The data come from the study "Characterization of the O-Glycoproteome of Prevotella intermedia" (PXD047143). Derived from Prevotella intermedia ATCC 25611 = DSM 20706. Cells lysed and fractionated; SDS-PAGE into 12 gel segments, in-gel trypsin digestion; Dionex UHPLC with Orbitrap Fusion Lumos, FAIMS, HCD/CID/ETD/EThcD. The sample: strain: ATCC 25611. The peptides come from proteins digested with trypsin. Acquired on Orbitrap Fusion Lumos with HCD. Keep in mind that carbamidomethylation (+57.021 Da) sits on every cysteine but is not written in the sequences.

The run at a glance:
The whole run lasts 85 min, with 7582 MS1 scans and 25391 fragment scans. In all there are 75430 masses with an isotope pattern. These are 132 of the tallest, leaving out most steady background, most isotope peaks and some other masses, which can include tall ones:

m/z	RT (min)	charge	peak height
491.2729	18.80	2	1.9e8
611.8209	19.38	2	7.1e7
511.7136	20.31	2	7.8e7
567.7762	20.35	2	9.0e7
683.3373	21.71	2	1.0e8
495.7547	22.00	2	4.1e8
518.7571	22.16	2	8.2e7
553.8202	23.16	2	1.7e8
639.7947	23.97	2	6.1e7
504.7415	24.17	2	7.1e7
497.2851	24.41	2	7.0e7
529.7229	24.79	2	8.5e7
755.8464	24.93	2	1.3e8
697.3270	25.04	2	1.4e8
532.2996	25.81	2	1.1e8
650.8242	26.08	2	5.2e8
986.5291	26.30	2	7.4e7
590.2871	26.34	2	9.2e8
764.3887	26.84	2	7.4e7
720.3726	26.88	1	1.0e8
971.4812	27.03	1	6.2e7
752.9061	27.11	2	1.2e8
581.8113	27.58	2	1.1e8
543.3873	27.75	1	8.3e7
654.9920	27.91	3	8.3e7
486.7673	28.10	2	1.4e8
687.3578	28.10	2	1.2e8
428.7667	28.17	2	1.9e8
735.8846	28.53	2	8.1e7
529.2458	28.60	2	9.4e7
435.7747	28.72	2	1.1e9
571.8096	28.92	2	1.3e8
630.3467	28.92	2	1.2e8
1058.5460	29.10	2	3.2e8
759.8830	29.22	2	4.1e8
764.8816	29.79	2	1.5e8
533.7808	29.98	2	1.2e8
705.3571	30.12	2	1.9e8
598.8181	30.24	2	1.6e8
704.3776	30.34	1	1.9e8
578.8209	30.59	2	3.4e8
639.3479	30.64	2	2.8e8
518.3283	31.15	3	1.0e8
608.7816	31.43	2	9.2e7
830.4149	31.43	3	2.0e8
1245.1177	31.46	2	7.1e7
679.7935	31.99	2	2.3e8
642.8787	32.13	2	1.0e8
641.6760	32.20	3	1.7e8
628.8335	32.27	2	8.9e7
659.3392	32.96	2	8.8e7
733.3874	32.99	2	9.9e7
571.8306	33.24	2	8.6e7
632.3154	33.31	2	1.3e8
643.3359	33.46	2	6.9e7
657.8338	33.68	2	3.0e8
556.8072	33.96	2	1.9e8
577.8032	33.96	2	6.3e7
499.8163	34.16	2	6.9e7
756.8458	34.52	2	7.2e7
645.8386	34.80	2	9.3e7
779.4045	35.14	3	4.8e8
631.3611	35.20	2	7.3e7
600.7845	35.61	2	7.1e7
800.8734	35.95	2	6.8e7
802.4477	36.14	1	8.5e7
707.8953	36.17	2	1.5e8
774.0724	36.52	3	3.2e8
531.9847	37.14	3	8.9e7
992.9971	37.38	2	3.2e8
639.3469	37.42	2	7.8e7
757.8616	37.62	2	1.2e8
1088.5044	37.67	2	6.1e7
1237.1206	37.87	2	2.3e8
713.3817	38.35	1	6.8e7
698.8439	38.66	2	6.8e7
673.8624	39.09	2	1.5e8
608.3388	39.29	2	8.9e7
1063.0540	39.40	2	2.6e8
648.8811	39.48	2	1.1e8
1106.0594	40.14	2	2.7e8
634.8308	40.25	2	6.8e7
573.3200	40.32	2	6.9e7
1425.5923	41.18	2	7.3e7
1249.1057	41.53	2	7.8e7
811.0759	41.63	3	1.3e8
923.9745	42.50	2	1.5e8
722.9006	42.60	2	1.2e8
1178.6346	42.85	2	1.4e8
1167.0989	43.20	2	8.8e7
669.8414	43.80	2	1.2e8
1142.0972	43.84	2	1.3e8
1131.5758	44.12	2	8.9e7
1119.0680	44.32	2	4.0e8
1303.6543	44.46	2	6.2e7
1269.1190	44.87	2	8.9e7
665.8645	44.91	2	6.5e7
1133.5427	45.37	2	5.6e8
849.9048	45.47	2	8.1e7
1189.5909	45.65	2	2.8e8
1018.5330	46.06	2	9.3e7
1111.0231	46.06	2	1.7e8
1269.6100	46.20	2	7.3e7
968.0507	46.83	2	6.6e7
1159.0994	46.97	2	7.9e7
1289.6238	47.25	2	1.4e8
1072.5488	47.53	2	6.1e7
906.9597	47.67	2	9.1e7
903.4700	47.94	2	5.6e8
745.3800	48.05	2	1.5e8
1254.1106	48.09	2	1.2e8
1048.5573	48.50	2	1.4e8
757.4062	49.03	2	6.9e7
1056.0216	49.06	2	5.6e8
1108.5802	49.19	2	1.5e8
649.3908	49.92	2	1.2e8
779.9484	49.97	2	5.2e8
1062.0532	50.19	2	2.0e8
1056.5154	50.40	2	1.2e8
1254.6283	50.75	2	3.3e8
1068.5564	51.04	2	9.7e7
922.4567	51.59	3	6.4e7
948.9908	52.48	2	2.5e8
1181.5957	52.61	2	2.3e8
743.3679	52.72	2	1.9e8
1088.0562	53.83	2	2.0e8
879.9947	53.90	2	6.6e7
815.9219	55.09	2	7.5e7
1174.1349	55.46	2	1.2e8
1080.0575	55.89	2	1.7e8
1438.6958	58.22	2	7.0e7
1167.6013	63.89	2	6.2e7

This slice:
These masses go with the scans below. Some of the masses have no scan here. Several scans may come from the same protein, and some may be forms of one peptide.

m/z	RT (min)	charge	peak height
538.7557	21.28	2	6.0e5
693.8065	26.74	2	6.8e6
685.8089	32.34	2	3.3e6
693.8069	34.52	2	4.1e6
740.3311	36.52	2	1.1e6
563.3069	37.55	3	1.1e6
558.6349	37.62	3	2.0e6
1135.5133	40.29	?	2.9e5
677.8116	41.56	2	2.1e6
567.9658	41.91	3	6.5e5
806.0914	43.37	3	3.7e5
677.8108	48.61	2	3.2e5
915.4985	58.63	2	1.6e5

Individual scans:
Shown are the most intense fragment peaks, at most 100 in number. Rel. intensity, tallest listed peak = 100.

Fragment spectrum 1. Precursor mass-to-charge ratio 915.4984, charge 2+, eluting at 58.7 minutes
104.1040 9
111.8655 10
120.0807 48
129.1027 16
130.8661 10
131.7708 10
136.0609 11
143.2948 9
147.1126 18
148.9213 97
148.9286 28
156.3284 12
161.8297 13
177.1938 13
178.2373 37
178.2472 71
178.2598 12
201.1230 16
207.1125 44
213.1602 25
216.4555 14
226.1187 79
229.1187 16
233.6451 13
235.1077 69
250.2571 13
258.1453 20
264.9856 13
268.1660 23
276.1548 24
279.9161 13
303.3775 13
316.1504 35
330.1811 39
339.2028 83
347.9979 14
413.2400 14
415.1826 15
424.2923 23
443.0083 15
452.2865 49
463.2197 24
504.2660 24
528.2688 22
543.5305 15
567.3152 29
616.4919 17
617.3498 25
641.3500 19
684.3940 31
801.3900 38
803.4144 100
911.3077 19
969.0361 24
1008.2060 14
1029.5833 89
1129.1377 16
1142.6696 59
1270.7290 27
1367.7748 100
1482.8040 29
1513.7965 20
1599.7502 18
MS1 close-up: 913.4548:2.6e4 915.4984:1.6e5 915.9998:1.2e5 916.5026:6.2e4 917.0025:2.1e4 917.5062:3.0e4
Peaks accounted for: [(147.1126, "y1 +K"), (276.1548, "y2 +E"), (504.2660, "y4 +DI"), (617.3498, "y5 +I"), (803.4144, "y7 +GE"), (1029.5833, "y9 +II"), (1142.6696, "y10 +L"), (1270.7290, "y11 +Q"), (1367.7748, "y12 +P"), (684.3940, "y12++"), (1482.8040, "y13 +D"), (235.1077, "b2 +FS"), (463.2197, "b4 +LD"), (129.1027, "y1-H2O"), (258.1453, "y2-H2O"), (330.1811, "b3-H2O"), (207.1125, "a2"), (201.1230, "int(SL)"), (226.1187, "int(PQ)"), (229.1187, "int(LD)"), (316.1504, "int(SLD)"), (339.2028, "int(PQL)"), (413.2400, "int(IIGE)"), (415.1826, "int(GEID)"), (452.2865, "int(PQLI)"), (120.0807, "imm(F)")]
Interpretation: FSLDPQLIIGEIDIEK [99%]
Protein: Glutamine-dependent NAD(+) synthetase (PI172_2251, A0AAD1F869)

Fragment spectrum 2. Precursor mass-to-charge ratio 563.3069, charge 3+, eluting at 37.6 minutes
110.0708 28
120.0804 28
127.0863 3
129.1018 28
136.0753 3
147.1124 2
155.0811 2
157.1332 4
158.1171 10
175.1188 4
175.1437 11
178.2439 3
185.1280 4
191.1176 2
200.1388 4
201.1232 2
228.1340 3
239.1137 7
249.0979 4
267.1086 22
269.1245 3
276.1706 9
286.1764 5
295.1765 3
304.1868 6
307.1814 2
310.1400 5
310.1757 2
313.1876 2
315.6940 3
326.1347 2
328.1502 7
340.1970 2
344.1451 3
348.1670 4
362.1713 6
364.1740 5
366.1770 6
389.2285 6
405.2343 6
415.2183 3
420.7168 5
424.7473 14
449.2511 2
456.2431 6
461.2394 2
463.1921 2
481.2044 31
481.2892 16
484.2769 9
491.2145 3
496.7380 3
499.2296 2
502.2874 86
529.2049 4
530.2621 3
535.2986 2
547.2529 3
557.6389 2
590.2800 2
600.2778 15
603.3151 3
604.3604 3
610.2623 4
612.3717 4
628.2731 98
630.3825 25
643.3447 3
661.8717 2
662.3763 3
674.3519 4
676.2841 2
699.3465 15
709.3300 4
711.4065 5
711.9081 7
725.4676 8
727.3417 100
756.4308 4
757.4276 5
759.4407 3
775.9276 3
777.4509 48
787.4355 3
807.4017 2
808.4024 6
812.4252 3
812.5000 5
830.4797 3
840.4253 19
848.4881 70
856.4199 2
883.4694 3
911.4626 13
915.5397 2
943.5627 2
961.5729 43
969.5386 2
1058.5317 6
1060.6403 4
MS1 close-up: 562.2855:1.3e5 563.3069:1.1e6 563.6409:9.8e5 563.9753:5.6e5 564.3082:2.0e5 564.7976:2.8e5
Peaks accounted for: [(304.1868, "y2 +E(+14.02)K(+14.02)"), (405.2343, "y3 +T"), (502.2874, "y4 +P"), (630.3825, "y5 +K"), (315.6940, "y5++"), (777.4509, "y6 +F"), (389.2285, "y6++"), (848.4881, "y7 +A"), (424.7473, "y7++"), (961.5729, "y8 +L"), (481.2892, "y8++"), (1060.6403, "y9 +V"), (604.3604, "y10++ +F"), (661.8717, "y11++ +D"), (711.4065, "y12++ +V"), (775.9276, "y13++ +E"), (267.1086, "b2 +HE"), (366.1770, "b3 +V"), (481.2044, "b4 +D"), (628.2731, "b5 +F"), (727.3417, "b6 +V"), (364.1740, "b6++"), (840.4253, "b7 +L"), (420.7168, "b7++"), (911.4626, "b8 +A"), (1058.5317, "b9 +F"), (286.1764, "y2-H2O"), (484.2769, "y4-H2O"), (612.3717, "y5-H2O"), (307.1814, "y5-NH3++"), (759.4407, "y6-H2O"), (830.4797, "y7-H2O"), (943.5627, "y8-H2O"), (249.0979, "b2-H2O"), (348.1670, "b3-H2O"), (463.1921, "b4-H2O"), (610.2623, "b5-H2O"), (709.3300, "b6-H2O"), (239.1137, "a2"), (600.2778, "a5"), (699.3465, "a6"), (812.4252, "a7"), (883.4694, "a8"), (157.1332, "int(LA-CO)"), (185.1280, "int(LA)"), (276.1706, "int(FK)"), (326.1347, "int(EVD-H2O)"), (344.1451, "int(EVD)"), (362.1713, "int(VDF)"), (461.2394, "int(VDFV)"), (491.2145, "int(EVDF)"), (110.0708, "imm(H)"), (120.0804, "imm(F)"), (662.3763, "y11++ 13C"), (711.9081, "y12++ 13C")]
Interpretation: HEVDFVLAFKPTE(+14.02)K(+14.02) [85%]
Protein: LysR family transcriptional regulator (CTI16_11930, A0A2A6EQB7)

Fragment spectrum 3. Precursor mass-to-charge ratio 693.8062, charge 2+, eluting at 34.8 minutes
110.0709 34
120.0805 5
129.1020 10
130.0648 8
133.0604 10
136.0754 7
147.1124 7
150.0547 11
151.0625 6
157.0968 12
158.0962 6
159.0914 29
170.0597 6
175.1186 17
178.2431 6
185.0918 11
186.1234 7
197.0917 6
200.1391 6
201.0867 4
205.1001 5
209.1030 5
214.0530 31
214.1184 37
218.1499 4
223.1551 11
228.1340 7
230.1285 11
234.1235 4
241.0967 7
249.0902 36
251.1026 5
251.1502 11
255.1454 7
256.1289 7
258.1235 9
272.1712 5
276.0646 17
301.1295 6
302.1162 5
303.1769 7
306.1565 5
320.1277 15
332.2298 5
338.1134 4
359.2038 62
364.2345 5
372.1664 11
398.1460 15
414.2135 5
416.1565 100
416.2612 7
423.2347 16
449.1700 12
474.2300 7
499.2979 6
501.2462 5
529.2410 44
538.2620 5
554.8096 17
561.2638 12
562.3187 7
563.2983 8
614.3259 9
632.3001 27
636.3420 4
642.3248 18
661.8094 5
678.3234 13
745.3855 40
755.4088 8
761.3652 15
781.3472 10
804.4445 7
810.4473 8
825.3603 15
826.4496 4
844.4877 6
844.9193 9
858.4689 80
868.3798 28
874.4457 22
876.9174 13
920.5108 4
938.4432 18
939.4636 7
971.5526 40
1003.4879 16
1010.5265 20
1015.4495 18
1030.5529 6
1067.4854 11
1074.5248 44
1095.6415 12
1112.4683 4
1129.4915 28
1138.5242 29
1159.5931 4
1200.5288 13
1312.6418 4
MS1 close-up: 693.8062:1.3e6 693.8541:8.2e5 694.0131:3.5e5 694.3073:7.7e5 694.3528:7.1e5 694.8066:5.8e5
Peaks accounted for: [(175.1186, "y1 +R"), (303.1769, "y2 +Q"), (416.2612, "y3 +L"), (825.3603, "y6 +M(+31.99)DM"), (938.4432, "y7 +L"), (1067.4854, "y8 +E"), (1138.5242, "y9 +A"), (249.0902, "b2 +TM(+15.99)"), (320.1277, "b3 +A"), (449.1700, "b4 +E"), (185.0918, "b2-CH4SO"), (256.1289, "b3-CH4SO"), (302.1162, "b3-H2O"), (661.8094, "p-CH4SO++")]
Interpretation: TM(+15.99)AELM(+31.99)DMLQR [20%] / TM(+15.99)AELMDM(+31.99)LQR [20%]
Protein: LysR family transcriptional regulator (CTI16_11930, A0A2A6EQB7), if the peptide is right

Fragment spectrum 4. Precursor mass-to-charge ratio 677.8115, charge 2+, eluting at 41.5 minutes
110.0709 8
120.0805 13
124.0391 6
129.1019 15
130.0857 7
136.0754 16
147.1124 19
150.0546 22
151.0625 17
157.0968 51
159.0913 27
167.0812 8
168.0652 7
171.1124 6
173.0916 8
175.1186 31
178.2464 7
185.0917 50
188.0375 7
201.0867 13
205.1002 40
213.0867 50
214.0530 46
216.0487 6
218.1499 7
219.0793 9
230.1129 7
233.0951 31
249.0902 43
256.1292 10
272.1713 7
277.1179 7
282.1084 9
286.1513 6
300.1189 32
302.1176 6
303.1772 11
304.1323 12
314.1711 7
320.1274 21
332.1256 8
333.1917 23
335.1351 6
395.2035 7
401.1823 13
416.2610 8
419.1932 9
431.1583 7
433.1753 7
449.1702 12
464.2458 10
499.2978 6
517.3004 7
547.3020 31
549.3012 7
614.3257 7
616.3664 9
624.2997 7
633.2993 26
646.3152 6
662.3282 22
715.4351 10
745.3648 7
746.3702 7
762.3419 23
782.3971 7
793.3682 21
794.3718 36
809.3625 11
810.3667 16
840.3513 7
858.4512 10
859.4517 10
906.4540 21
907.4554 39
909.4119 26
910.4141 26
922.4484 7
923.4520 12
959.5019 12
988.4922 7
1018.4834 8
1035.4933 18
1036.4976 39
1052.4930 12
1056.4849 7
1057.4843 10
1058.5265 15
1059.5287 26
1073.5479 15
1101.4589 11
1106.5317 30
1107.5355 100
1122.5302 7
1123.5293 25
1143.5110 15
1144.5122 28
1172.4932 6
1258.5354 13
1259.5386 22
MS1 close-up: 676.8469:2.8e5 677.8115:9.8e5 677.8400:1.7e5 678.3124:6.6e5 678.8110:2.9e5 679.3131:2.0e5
Peaks accounted for: [(175.1186, "y1 +R"), (303.1772, "y2 +Q"), (416.2610, "y3 +L"), (547.3020, "y4 +M"), (662.3282, "y5 +D"), (793.3682, "y6 +M"), (906.4540, "y7 +L"), (1035.4933, "y8 +E"), (1106.5317, "y9 +A"), (249.0902, "b2 +TM(+15.99)"), (320.1274, "b3 +A"), (449.1702, "b4 +E"), (286.1513, "y2-NH3"), (185.0917, "b2-CH4SO"), (256.1292, "b3-CH4SO"), (302.1176, "b3-H2O"), (431.1583, "b4-H2O")]
Interpretation: TM(+15.99)AELMDMLQR [99%]
Protein: LysR family transcriptional regulator (CTI16_11930, A0A2A6EQB7)

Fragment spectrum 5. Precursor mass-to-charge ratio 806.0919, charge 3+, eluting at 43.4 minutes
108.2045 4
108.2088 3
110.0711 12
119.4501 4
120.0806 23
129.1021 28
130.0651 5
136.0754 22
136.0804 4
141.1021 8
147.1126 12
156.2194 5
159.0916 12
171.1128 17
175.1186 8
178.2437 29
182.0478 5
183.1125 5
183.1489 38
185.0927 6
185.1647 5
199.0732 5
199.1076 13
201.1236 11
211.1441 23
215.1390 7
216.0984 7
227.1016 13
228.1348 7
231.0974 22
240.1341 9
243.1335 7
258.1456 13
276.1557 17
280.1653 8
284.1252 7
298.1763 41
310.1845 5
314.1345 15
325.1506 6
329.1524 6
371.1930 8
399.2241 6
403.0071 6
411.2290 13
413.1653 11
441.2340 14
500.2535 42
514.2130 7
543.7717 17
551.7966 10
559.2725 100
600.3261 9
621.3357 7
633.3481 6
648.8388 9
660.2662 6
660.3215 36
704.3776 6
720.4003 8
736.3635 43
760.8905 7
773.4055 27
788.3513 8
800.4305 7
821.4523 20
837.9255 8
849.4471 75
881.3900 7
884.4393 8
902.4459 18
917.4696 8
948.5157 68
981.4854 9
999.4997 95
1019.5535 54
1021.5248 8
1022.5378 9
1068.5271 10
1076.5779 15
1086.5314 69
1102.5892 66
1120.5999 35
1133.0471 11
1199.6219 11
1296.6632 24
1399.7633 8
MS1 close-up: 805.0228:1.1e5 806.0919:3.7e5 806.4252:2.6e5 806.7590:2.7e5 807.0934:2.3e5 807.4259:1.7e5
Peaks accounted for: [(147.1126, "y1 +K"), (276.1557, "y2 +E"), (559.2725, "y5 +PAD"), (660.3215, "y6 +T"), (773.4055, "y7 +L"), (902.4459, "y8 +E"), (999.4997, "y9 +P"), (500.2535, "y9++"), (1086.5314, "y10 +S"), (543.7717, "y10++"), (1199.6219, "y11 +I"), (1296.6632, "y12 +P"), (648.8388, "y12++"), (171.1128, "b2 +VA"), (371.1930, "b4 +EA"), (621.3357, "b6 +LH"), (736.3635, "b7 +D"), (849.4471, "b8 +I"), (948.5157, "b9 +V"), (1019.5535, "b10 +A"), (1120.5999, "b11 +T"), (129.1021, "y1-H2O"), (258.1456, "y2-H2O"), (884.4393, "y8-H2O"), (981.4854, "y9-H2O"), (1068.5271, "y10-H2O"), (1102.5892, "b11-H2O"), (551.7966, "b11-H2O++"), (600.3261, "b12-H2O++"), (1399.7633, "b14-H2O"), (821.4523, "a8"), (183.1125, "int(IS-H2O)"), (183.1489, "int(PI-CO)"), (185.0927, "int(SP)"), (199.1076, "int(TP)"), (201.1236, "int(IS)"), (211.1441, "int(PI)"), (215.1390, "int(LT)"), (227.1016, "int(PE)"), (243.1335, "int(EL)"), (280.1653, "int(PIS-H2O)"), (284.1252, "int(PAD)"), (298.1763, "int(PIS)"), (314.1345, "int(SPE)"), (399.2241, "int(DIVA)"), (413.1653, "int(PADE)"), (441.2340, "int(PELT)"), (110.0711, "imm(H)")]
Interpretation: VAEALHDIVATPISPELTPADEK [99%]
Protein: Glutamine-dependent NAD(+) synthetase (PI172_2251, A0AAD1F869)

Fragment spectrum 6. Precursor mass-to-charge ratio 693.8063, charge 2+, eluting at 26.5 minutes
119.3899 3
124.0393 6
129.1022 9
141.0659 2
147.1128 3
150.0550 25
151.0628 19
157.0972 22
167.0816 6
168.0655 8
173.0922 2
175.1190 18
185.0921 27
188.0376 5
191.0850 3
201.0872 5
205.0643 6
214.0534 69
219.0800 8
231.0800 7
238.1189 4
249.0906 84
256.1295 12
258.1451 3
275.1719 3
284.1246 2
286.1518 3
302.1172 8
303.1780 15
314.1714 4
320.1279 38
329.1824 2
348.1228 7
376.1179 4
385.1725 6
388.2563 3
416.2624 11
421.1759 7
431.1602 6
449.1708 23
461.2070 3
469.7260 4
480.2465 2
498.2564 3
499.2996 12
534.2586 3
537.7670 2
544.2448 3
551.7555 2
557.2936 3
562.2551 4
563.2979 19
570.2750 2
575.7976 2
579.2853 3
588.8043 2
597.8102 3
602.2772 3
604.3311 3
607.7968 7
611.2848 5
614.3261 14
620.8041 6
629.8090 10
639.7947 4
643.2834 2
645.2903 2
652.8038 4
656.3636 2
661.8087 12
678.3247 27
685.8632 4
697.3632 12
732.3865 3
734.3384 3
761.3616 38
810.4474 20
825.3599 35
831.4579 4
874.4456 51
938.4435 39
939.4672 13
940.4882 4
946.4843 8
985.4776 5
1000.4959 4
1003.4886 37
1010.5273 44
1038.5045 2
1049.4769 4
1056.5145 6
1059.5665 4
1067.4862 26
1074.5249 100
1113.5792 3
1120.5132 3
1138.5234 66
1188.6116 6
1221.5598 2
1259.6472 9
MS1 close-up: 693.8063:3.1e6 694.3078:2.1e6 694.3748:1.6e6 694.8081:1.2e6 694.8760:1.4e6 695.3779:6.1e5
Relative to scan 4, this peptide measures about 31.99 Da heavier. Recurring here: that scan's b2, b3, b4, y1, y2 and y3. Shifted by that mass: scan 4's y6 to 825.3599, y7 to 938.4435, y8 to 1067.4862, y9 to 1138.5234.
Peaks accounted for: [(175.1190, "y1 +R"), (303.1780, "y2 +Q"), (416.2624, "y3 +L"), (825.3599, "y6 +MDM(+31.99)"), (938.4435, "y7 +L"), (469.7260, "y7++"), (1067.4862, "y8 +E"), (1138.5234, "y9 +A"), (643.2834, "y10++ +M(+15.99)"), (249.0906, "b2 +TM(+15.99)"), (320.1279, "b3 +A"), (449.1708, "b4 +E"), (562.2551, "b5 +L"), (286.1518, "y2-NH3"), (1049.4769, "y8-H2O"), (1120.5132, "y9-H2O"), (1221.5598, "y10-CH4SO"), (611.2848, "y10-CH4SO++"), (185.0921, "b2-CH4SO"), (231.0800, "b2-H2O"), (256.1295, "b3-CH4SO"), (302.1172, "b3-H2O"), (385.1725, "b4-CH4SO"), (431.1602, "b4-H2O"), (498.2564, "b5-CH4SO"), (544.2448, "b5-H2O"), (421.1759, "a4"), (534.2586, "a5"), (661.8087, "p-CH4SO++"), (314.1714, "int(AEL)"), (348.1228, "int(M(+15.99)AE)"), (461.2070, "int(M(+15.99)AEL)")]
Interpretation: TM(+15.99)AELMDM(+31.99)LQR [65%] / TM(+15.99)AELM(+31.99)DMLQR [25%]
Protein: LysR family transcriptional regulator (CTI16_11930, A0A2A6EQB7)

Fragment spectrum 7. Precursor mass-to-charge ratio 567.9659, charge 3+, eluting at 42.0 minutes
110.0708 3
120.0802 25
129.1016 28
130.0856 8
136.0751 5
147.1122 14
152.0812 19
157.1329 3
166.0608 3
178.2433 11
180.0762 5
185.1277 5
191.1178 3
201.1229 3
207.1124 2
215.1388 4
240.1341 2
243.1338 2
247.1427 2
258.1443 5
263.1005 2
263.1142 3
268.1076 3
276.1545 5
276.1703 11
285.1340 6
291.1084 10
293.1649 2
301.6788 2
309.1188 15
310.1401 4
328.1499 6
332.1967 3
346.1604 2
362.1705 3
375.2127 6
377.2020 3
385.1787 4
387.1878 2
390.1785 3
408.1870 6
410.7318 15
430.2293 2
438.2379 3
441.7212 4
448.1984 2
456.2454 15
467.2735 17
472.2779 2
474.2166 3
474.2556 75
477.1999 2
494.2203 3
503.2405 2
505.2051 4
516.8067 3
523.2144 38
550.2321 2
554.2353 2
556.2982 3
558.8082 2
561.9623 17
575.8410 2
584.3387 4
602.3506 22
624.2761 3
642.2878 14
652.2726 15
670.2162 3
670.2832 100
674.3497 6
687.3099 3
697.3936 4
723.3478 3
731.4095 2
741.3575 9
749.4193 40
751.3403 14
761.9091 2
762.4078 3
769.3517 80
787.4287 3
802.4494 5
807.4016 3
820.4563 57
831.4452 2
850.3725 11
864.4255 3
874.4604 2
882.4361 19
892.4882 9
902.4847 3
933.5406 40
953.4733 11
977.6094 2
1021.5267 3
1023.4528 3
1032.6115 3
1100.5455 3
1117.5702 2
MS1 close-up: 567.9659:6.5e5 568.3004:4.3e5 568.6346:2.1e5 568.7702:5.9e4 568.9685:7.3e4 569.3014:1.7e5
Peaks accounted for: [(147.1122, "y1 +K"), (276.1545, "y2 +E"), (377.2020, "y3 +T"), (474.2556, "y4 +P"), (602.3506, "y5 +K"), (301.6788, "y5++"), (749.4193, "y6 +F"), (375.2127, "y6++"), (820.4563, "y7 +A"), (410.7318, "y7++"), (933.5406, "y8 +L"), (467.2735, "y8++"), (1032.6115, "y9 +V"), (516.8067, "y9++"), (697.3936, "y12++ +VDF"), (761.9091, "y13++ +E"), (180.0762, "b1 +(+42.01)-H"), (309.1188, "b2 +E"), (408.1870, "b3 +V"), (523.2144, "b4 +D"), (670.2832, "b5 +F"), (769.3517, "b6 +V"), (385.1787, "b6++"), (882.4361, "b7 +L"), (441.7212, "b7++"), (953.4733, "b8 +A"), (1100.5455, "b9 +F"), (129.1016, "y1-H2O"), (130.0856, "y1-NH3"), (258.1443, "y2-H2O"), (456.2454, "y4-H2O"), (584.3387, "y5-H2O"), (293.1649, "y5-NH3++"), (731.4095, "y6-H2O"), (802.4494, "y7-H2O"), (291.1084, "b2-H2O"), (390.1785, "b3-H2O"), (505.2051, "b4-H2O"), (652.2726, "b5-H2O"), (751.3403, "b6-H2O"), (864.4255, "b7-H2O"), (152.0812, "a1"), (642.2878, "a5"), (741.3575, "a6"), (561.9623, "p-H2O+++"), (157.1329, "int(LA-CO)"), (185.1277, "int(LA)"), (247.1427, "int(FV)"), (263.1005, "int(DF)"), (276.1703, "int(FK)"), (310.1401, "int(PTE-H2O)"), (328.1499, "int(PTE)"), (332.1967, "int(LAF)"), (362.1705, "int(VDF)"), (110.0708, "imm(H)"), (120.0802, "imm(F)"), (762.4078, "y13++ 13C")]
Interpretation: (+42.01)-HEVDFVLAFKPTEK [90%]
Protein: LysR family transcriptional regulator (CTI16_11930, A0A2A6EQB7)

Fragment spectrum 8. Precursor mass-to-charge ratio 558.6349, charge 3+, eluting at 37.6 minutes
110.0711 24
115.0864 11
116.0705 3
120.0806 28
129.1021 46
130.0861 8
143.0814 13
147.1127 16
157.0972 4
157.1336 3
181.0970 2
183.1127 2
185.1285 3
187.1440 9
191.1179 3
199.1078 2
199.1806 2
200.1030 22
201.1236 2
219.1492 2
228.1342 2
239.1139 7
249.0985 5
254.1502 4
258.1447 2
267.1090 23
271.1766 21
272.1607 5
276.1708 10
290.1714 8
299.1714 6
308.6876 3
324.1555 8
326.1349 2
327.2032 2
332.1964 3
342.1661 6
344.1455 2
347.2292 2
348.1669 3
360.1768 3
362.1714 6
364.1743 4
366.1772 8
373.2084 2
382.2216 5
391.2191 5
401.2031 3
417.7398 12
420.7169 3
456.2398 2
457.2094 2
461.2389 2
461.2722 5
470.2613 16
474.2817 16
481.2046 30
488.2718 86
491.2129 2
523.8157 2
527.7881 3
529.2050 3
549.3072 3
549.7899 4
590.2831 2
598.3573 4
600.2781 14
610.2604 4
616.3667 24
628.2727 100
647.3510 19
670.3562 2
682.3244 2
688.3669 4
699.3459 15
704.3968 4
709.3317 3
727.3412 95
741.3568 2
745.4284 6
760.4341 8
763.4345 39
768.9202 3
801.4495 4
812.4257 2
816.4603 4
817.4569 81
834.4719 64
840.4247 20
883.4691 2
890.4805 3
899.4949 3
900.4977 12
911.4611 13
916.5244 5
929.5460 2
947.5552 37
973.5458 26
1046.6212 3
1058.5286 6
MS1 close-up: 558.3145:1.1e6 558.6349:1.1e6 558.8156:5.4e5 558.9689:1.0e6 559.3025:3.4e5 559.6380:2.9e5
Compared with scan 2, this peptide measures about 14.02 Da lighter. Recurring here: scan 2's b4, b5, b6, b6++, b7, b7++, b8 and b9. Moved by the same mass, divided by the ion's charge: that scan's y2 to 290.1714, y3 to 391.2191, y4 to 488.2718, y5 to 616.3667, y5++ to 308.6876.
Peaks accounted for: [(147.1127, "y1 +K"), (290.1714, "y2 +E(+14.02)"), (391.2191, "y3 +T"), (488.2718, "y4 +P"), (616.3667, "y5 +K"), (308.6876, "y5++"), (763.4345, "y6 +F"), (382.2216, "y6++"), (834.4719, "y7 +A"), (417.7398, "y7++"), (947.5552, "y8 +L"), (474.2817, "y8++"), (1046.6212, "y9 +V"), (523.8157, "y9++"), (704.3968, "y12++ +VDF"), (768.9202, "y13++ +E"), (267.1090, "b2 +HE"), (366.1772, "b3 +V"), (481.2046, "b4 +D"), (628.2727, "b5 +F"), (727.3412, "b6 +V"), (364.1743, "b6++"), (840.4247, "b7 +L"), (420.7169, "b7++"), (911.4611, "b8 +A"), (456.2398, "b8++"), (1058.5286, "b9 +F"), (129.1021, "y1-H2O"), (130.0861, "y1-NH3"), (272.1607, "y2-H2O"), (373.2084, "y3-H2O"), (470.2613, "y4-H2O"), (598.3573, "y5-H2O"), (745.4284, "y6-H2O"), (816.4603, "y7-H2O"), (929.5460, "y8-H2O"), (249.0985, "b2-H2O"), (348.1669, "b3-H2O"), (610.2604, "b5-H2O"), (709.3317, "b6-H2O"), (239.1139, "a2"), (600.2781, "a5"), (699.3459, "a6"), (812.4257, "a7"), (883.4691, "a8"), (157.1336, "int(LA-CO)"), (181.0970, "int(PT-H2O)"), (185.1285, "int(LA)"), (199.1078, "int(PT)"), (276.1708, "int(FK)"), (324.1555, "int(PTE(+14.02)-H2O)"), (326.1349, "int(EVD-H2O)"), (327.2032, "int(KPT)"), (332.1964, "int(LAF)"), (342.1661, "int(PTE(+14.02))"), (344.1455, "int(EVD)"), (362.1714, "int(VDF)"), (461.2389, "int(VDFV)"), (491.2129, "int(EVDF)"), (110.0711, "imm(H)"), (120.0806, "imm(F)")]
Interpretation: HEVDFVLAFKPTE(+14.02)K [90%]
Protein: LysR family transcriptional regulator (CTI16_11930, A0A2A6EQB7)

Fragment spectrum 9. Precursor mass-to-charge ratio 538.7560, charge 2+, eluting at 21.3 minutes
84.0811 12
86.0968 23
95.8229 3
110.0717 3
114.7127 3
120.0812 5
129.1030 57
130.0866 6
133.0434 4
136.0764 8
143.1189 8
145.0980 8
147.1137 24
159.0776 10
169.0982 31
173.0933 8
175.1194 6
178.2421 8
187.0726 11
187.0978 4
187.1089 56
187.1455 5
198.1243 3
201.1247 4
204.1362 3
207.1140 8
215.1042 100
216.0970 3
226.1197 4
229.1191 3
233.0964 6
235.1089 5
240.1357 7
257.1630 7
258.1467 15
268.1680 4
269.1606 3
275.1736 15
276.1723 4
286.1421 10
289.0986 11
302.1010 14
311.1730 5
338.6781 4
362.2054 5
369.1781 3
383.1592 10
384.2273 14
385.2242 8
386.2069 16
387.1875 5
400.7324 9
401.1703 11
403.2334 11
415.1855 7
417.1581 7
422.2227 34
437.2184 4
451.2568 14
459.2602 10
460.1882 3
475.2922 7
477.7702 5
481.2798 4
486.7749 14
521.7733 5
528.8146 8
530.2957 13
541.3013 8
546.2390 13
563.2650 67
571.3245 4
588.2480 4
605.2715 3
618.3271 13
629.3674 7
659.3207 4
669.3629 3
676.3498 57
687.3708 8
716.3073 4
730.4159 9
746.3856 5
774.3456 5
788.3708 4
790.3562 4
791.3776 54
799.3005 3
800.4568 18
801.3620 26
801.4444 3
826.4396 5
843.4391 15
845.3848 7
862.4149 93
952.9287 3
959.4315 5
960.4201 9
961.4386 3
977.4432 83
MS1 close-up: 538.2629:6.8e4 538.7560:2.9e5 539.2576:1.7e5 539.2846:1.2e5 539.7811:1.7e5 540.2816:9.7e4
Peaks accounted for: [(147.1137, "y1 +K"), (275.1736, "y2 +Q"), (403.2334, "y3 +Q"), (563.2650, "y4 +C"), (676.3498, "y5 +I"), (338.6781, "y5++"), (791.3776, "y6 +D"), (862.4149, "y7 +A"), (977.4432, "y8 +D"), (215.1042, "b2 +VD"), (286.1421, "b3 +A"), (401.1703, "b4 +D"), (129.1030, "y1-H2O"), (130.0866, "y1-NH3"), (257.1630, "y2-H2O"), (385.2242, "y3-H2O"), (386.2069, "y3-NH3"), (546.2390, "y4-NH3"), (659.3207, "y5-NH3"), (774.3456, "y6-NH3"), (387.1875, "y6-H2O++"), (845.3848, "y7-NH3"), (959.4315, "y8-H2O"), (960.4201, "y8-NH3"), (383.1592, "b4-H2O"), (187.1089, "a2"), (258.1467, "a3"), (159.0776, "int(DA-CO)"), (187.0726, "int(DA)"), (201.1247, "int(DI-CO)"), (229.1191, "int(DI)"), (289.0986, "int(CQ)"), (302.1010, "int(DAD)"), (415.1855, "int(DADI)"), (417.1581, "int(CQQ)"), (460.1882, "int(ADIC)"), (84.0811, "imm(K-NH3)"), (86.0968, "imm(L/I)"), (133.0434, "imm(C(cam))")]
Interpretation: VDADICQQK [99%]
Protein: LysR family transcriptional regulator (CTI16_11930, A0A2A6EQB7)

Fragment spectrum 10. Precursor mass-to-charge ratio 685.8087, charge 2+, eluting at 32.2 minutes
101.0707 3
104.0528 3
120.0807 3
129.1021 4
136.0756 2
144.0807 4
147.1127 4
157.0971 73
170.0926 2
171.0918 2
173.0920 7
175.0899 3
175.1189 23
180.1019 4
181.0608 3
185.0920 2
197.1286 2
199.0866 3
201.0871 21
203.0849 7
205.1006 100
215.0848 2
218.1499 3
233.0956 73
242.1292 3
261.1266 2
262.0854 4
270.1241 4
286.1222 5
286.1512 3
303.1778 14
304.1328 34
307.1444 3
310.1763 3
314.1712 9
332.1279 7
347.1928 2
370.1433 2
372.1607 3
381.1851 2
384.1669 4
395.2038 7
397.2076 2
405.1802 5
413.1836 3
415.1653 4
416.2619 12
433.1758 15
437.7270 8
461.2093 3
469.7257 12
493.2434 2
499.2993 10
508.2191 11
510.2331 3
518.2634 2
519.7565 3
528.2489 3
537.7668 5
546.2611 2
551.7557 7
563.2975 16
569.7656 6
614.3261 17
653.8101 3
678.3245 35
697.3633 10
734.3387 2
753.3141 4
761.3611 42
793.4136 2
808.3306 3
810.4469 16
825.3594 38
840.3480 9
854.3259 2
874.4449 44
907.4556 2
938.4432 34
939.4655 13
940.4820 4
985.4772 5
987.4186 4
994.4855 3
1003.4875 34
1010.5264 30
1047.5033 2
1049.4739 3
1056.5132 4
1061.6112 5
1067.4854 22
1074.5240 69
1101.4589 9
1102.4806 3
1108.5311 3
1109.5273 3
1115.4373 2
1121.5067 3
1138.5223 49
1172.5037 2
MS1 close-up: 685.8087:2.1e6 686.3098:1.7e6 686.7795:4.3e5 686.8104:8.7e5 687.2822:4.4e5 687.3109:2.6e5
Against scan 4, this peptide measures about 15.99 Da heavier. The peaks in common include that scan's y1, y2 and y3. Shifted by that mass: that scan's y4 to 563.2975, y5 to 678.3245.
Peaks accounted for: [(175.1189, "y1 +R"), (303.1778, "y2 +Q"), (416.2619, "y3 +L"), (563.2975, "y4 +M(+15.99)"), (678.3245, "y5 +D"), (825.3594, "y6 +M(+15.99)"), (413.1836, "y6++"), (938.4432, "y7 +L"), (469.7257, "y7++"), (1067.4854, "y8 +E"), (1138.5223, "y9 +A"), (569.7656, "y9++"), (233.0956, "b2 +TM"), (304.1328, "b3 +A"), (433.1758, "b4 +E"), (546.2611, "b5 +L"), (286.1512, "y2-NH3"), (499.2993, "y4-CH4SO"), (614.3261, "y5-CH4SO"), (761.3611, "y6-CH4SO"), (381.1851, "y6-CH4SO++"), (874.4449, "y7-CH4SO"), (437.7270, "y7-CH4SO++"), (461.2093, "y7-NH3++"), (1003.4875, "y8-CH4SO"), (1049.4739, "y8-H2O"), (1074.5240, "y9-CH4SO"), (1121.5067, "y9-NH3"), (537.7668, "y9-CH4SO++"), (215.0848, "b2-H2O"), (286.1222, "b3-H2O"), (415.1653, "b4-H2O"), (528.2489, "b5-H2O"), (205.1006, "a2"), (405.1802, "a4"), (518.2634, "a5"), (653.8101, "p-CH4SO++"), (173.0920, "int(AE-CO)"), (175.0899, "int(MA-CO)"), (201.0871, "int(AE)"), (203.0849, "int(MA)"), (261.1266, "int(LM(+15.99))"), (314.1712, "int(AEL)"), (332.1279, "int(MAE)"), (101.0707, "imm(Q)"), (104.0528, "imm(M)")]
Interpretation: TMAELM(+15.99)DM(+15.99)LQR [99%]
Protein: LysR family transcriptional regulator (CTI16_11930, A0A2A6EQB7)

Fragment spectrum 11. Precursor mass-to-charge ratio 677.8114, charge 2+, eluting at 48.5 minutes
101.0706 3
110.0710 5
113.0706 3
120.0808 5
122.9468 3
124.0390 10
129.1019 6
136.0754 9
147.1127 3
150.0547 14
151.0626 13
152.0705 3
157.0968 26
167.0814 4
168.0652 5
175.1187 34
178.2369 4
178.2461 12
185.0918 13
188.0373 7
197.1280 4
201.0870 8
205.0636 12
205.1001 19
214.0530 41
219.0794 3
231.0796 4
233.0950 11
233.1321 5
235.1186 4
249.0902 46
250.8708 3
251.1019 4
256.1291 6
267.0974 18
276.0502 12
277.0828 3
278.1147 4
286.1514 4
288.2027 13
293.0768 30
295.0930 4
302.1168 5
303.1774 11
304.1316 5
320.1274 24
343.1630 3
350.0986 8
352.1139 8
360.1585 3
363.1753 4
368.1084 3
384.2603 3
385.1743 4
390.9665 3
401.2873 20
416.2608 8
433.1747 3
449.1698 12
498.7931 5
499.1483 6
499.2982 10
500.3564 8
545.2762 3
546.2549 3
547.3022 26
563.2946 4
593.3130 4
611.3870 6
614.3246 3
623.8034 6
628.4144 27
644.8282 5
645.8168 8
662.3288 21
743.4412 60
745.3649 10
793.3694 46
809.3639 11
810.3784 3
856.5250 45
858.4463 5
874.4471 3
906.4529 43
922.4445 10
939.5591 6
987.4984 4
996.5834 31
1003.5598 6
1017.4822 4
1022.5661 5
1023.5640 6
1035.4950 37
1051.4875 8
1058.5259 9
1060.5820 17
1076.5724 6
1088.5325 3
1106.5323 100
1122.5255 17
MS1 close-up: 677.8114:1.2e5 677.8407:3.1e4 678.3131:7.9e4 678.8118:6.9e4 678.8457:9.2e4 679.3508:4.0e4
Same precursor as scan 4, but 7 min later. The peaks in common include that scan's y2, y3, y4, y5, y6, y7, y8 and y9.
Peaks accounted for: [(175.1187, "y1 +R"), (303.1774, "y2 +Q"), (416.2608, "y3 +L"), (547.3022, "y4 +M"), (662.3288, "y5 +D"), (793.3694, "y6 +M"), (906.4529, "y7 +L"), (1035.4950, "y8 +E"), (1106.5323, "y9 +A"), (249.0902, "b2 +TM(+15.99)"), (320.1274, "b3 +A"), (449.1698, "b4 +E"), (286.1514, "y2-NH3"), (1017.4822, "y8-H2O"), (185.0918, "b2-CH4SO"), (231.0796, "b2-H2O"), (256.1291, "b3-CH4SO"), (302.1168, "b3-H2O"), (385.1743, "b4-CH4SO"), (645.8168, "p-CH4SO++"), (360.1585, "int(LMD)"), (101.0706, "imm(Q)")]
Interpretation: TM(+15.99)AELMDMLQR [99%]
Protein: LysR family transcriptional regulator (CTI16_11930, A0A2A6EQB7)

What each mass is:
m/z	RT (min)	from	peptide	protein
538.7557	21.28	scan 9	VDADICQQK	LysR family transcriptional regulator (A0A2A6EQB7)
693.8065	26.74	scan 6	TM(+15.99)AELMDM(+31.99)LQR (site uncertain)	LysR family transcriptional regulator (A0A2A6EQB7)
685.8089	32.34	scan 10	TMAELM(+15.99)DM(+15.99)LQR	LysR family transcriptional regulator (A0A2A6EQB7)
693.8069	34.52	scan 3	TM(+15.99)AELM(+31.99)DMLQR (only a guess)	LysR family transcriptional regulator (A0A2A6EQB7), if the peptide is right
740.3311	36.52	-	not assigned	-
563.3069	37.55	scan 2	HEVDFVLAFKPTE(+14.02)K(+14.02)	LysR family transcriptional regulator (A0A2A6EQB7)
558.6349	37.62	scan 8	HEVDFVLAFKPTE(+14.02)K	LysR family transcriptional regulator (A0A2A6EQB7)
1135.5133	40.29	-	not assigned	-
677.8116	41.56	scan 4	TM(+15.99)AELMDMLQR	LysR family transcriptional regulator (A0A2A6EQB7)
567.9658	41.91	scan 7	(+42.01)-HEVDFVLAFKPTEK	LysR family transcriptional regulator (A0A2A6EQB7)
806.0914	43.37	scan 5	VAEALHDIVATPISPELTPADEK	Glutamine-dependent NAD(+) synthetase (A0AAD1F869)
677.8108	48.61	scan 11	TM(+15.99)AELMDMLQR	LysR family transcriptional regulator (A0A2A6EQB7)
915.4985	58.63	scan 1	FSLDPQLIIGEIDIEK	Glutamine-dependent NAD(+) synthetase (A0AAD1F869)

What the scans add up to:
- Scans 1 and 5: 2 peptides of Glutamine-dependent NAD(+) synthetase (PI172_2251, A0AAD1F869). These scans cover residues 201-216 and 466-488 of its 595 residues.
- Scans 2, 4, 6, 7, 8, 9, 10 and 11: 3 peptides of LysR family transcriptional regulator (CTI16_11930, A0A2A6EQB7). These scans cover residues 73-81 and 127-151 of its 302 residues. Scan 3 may belong here too.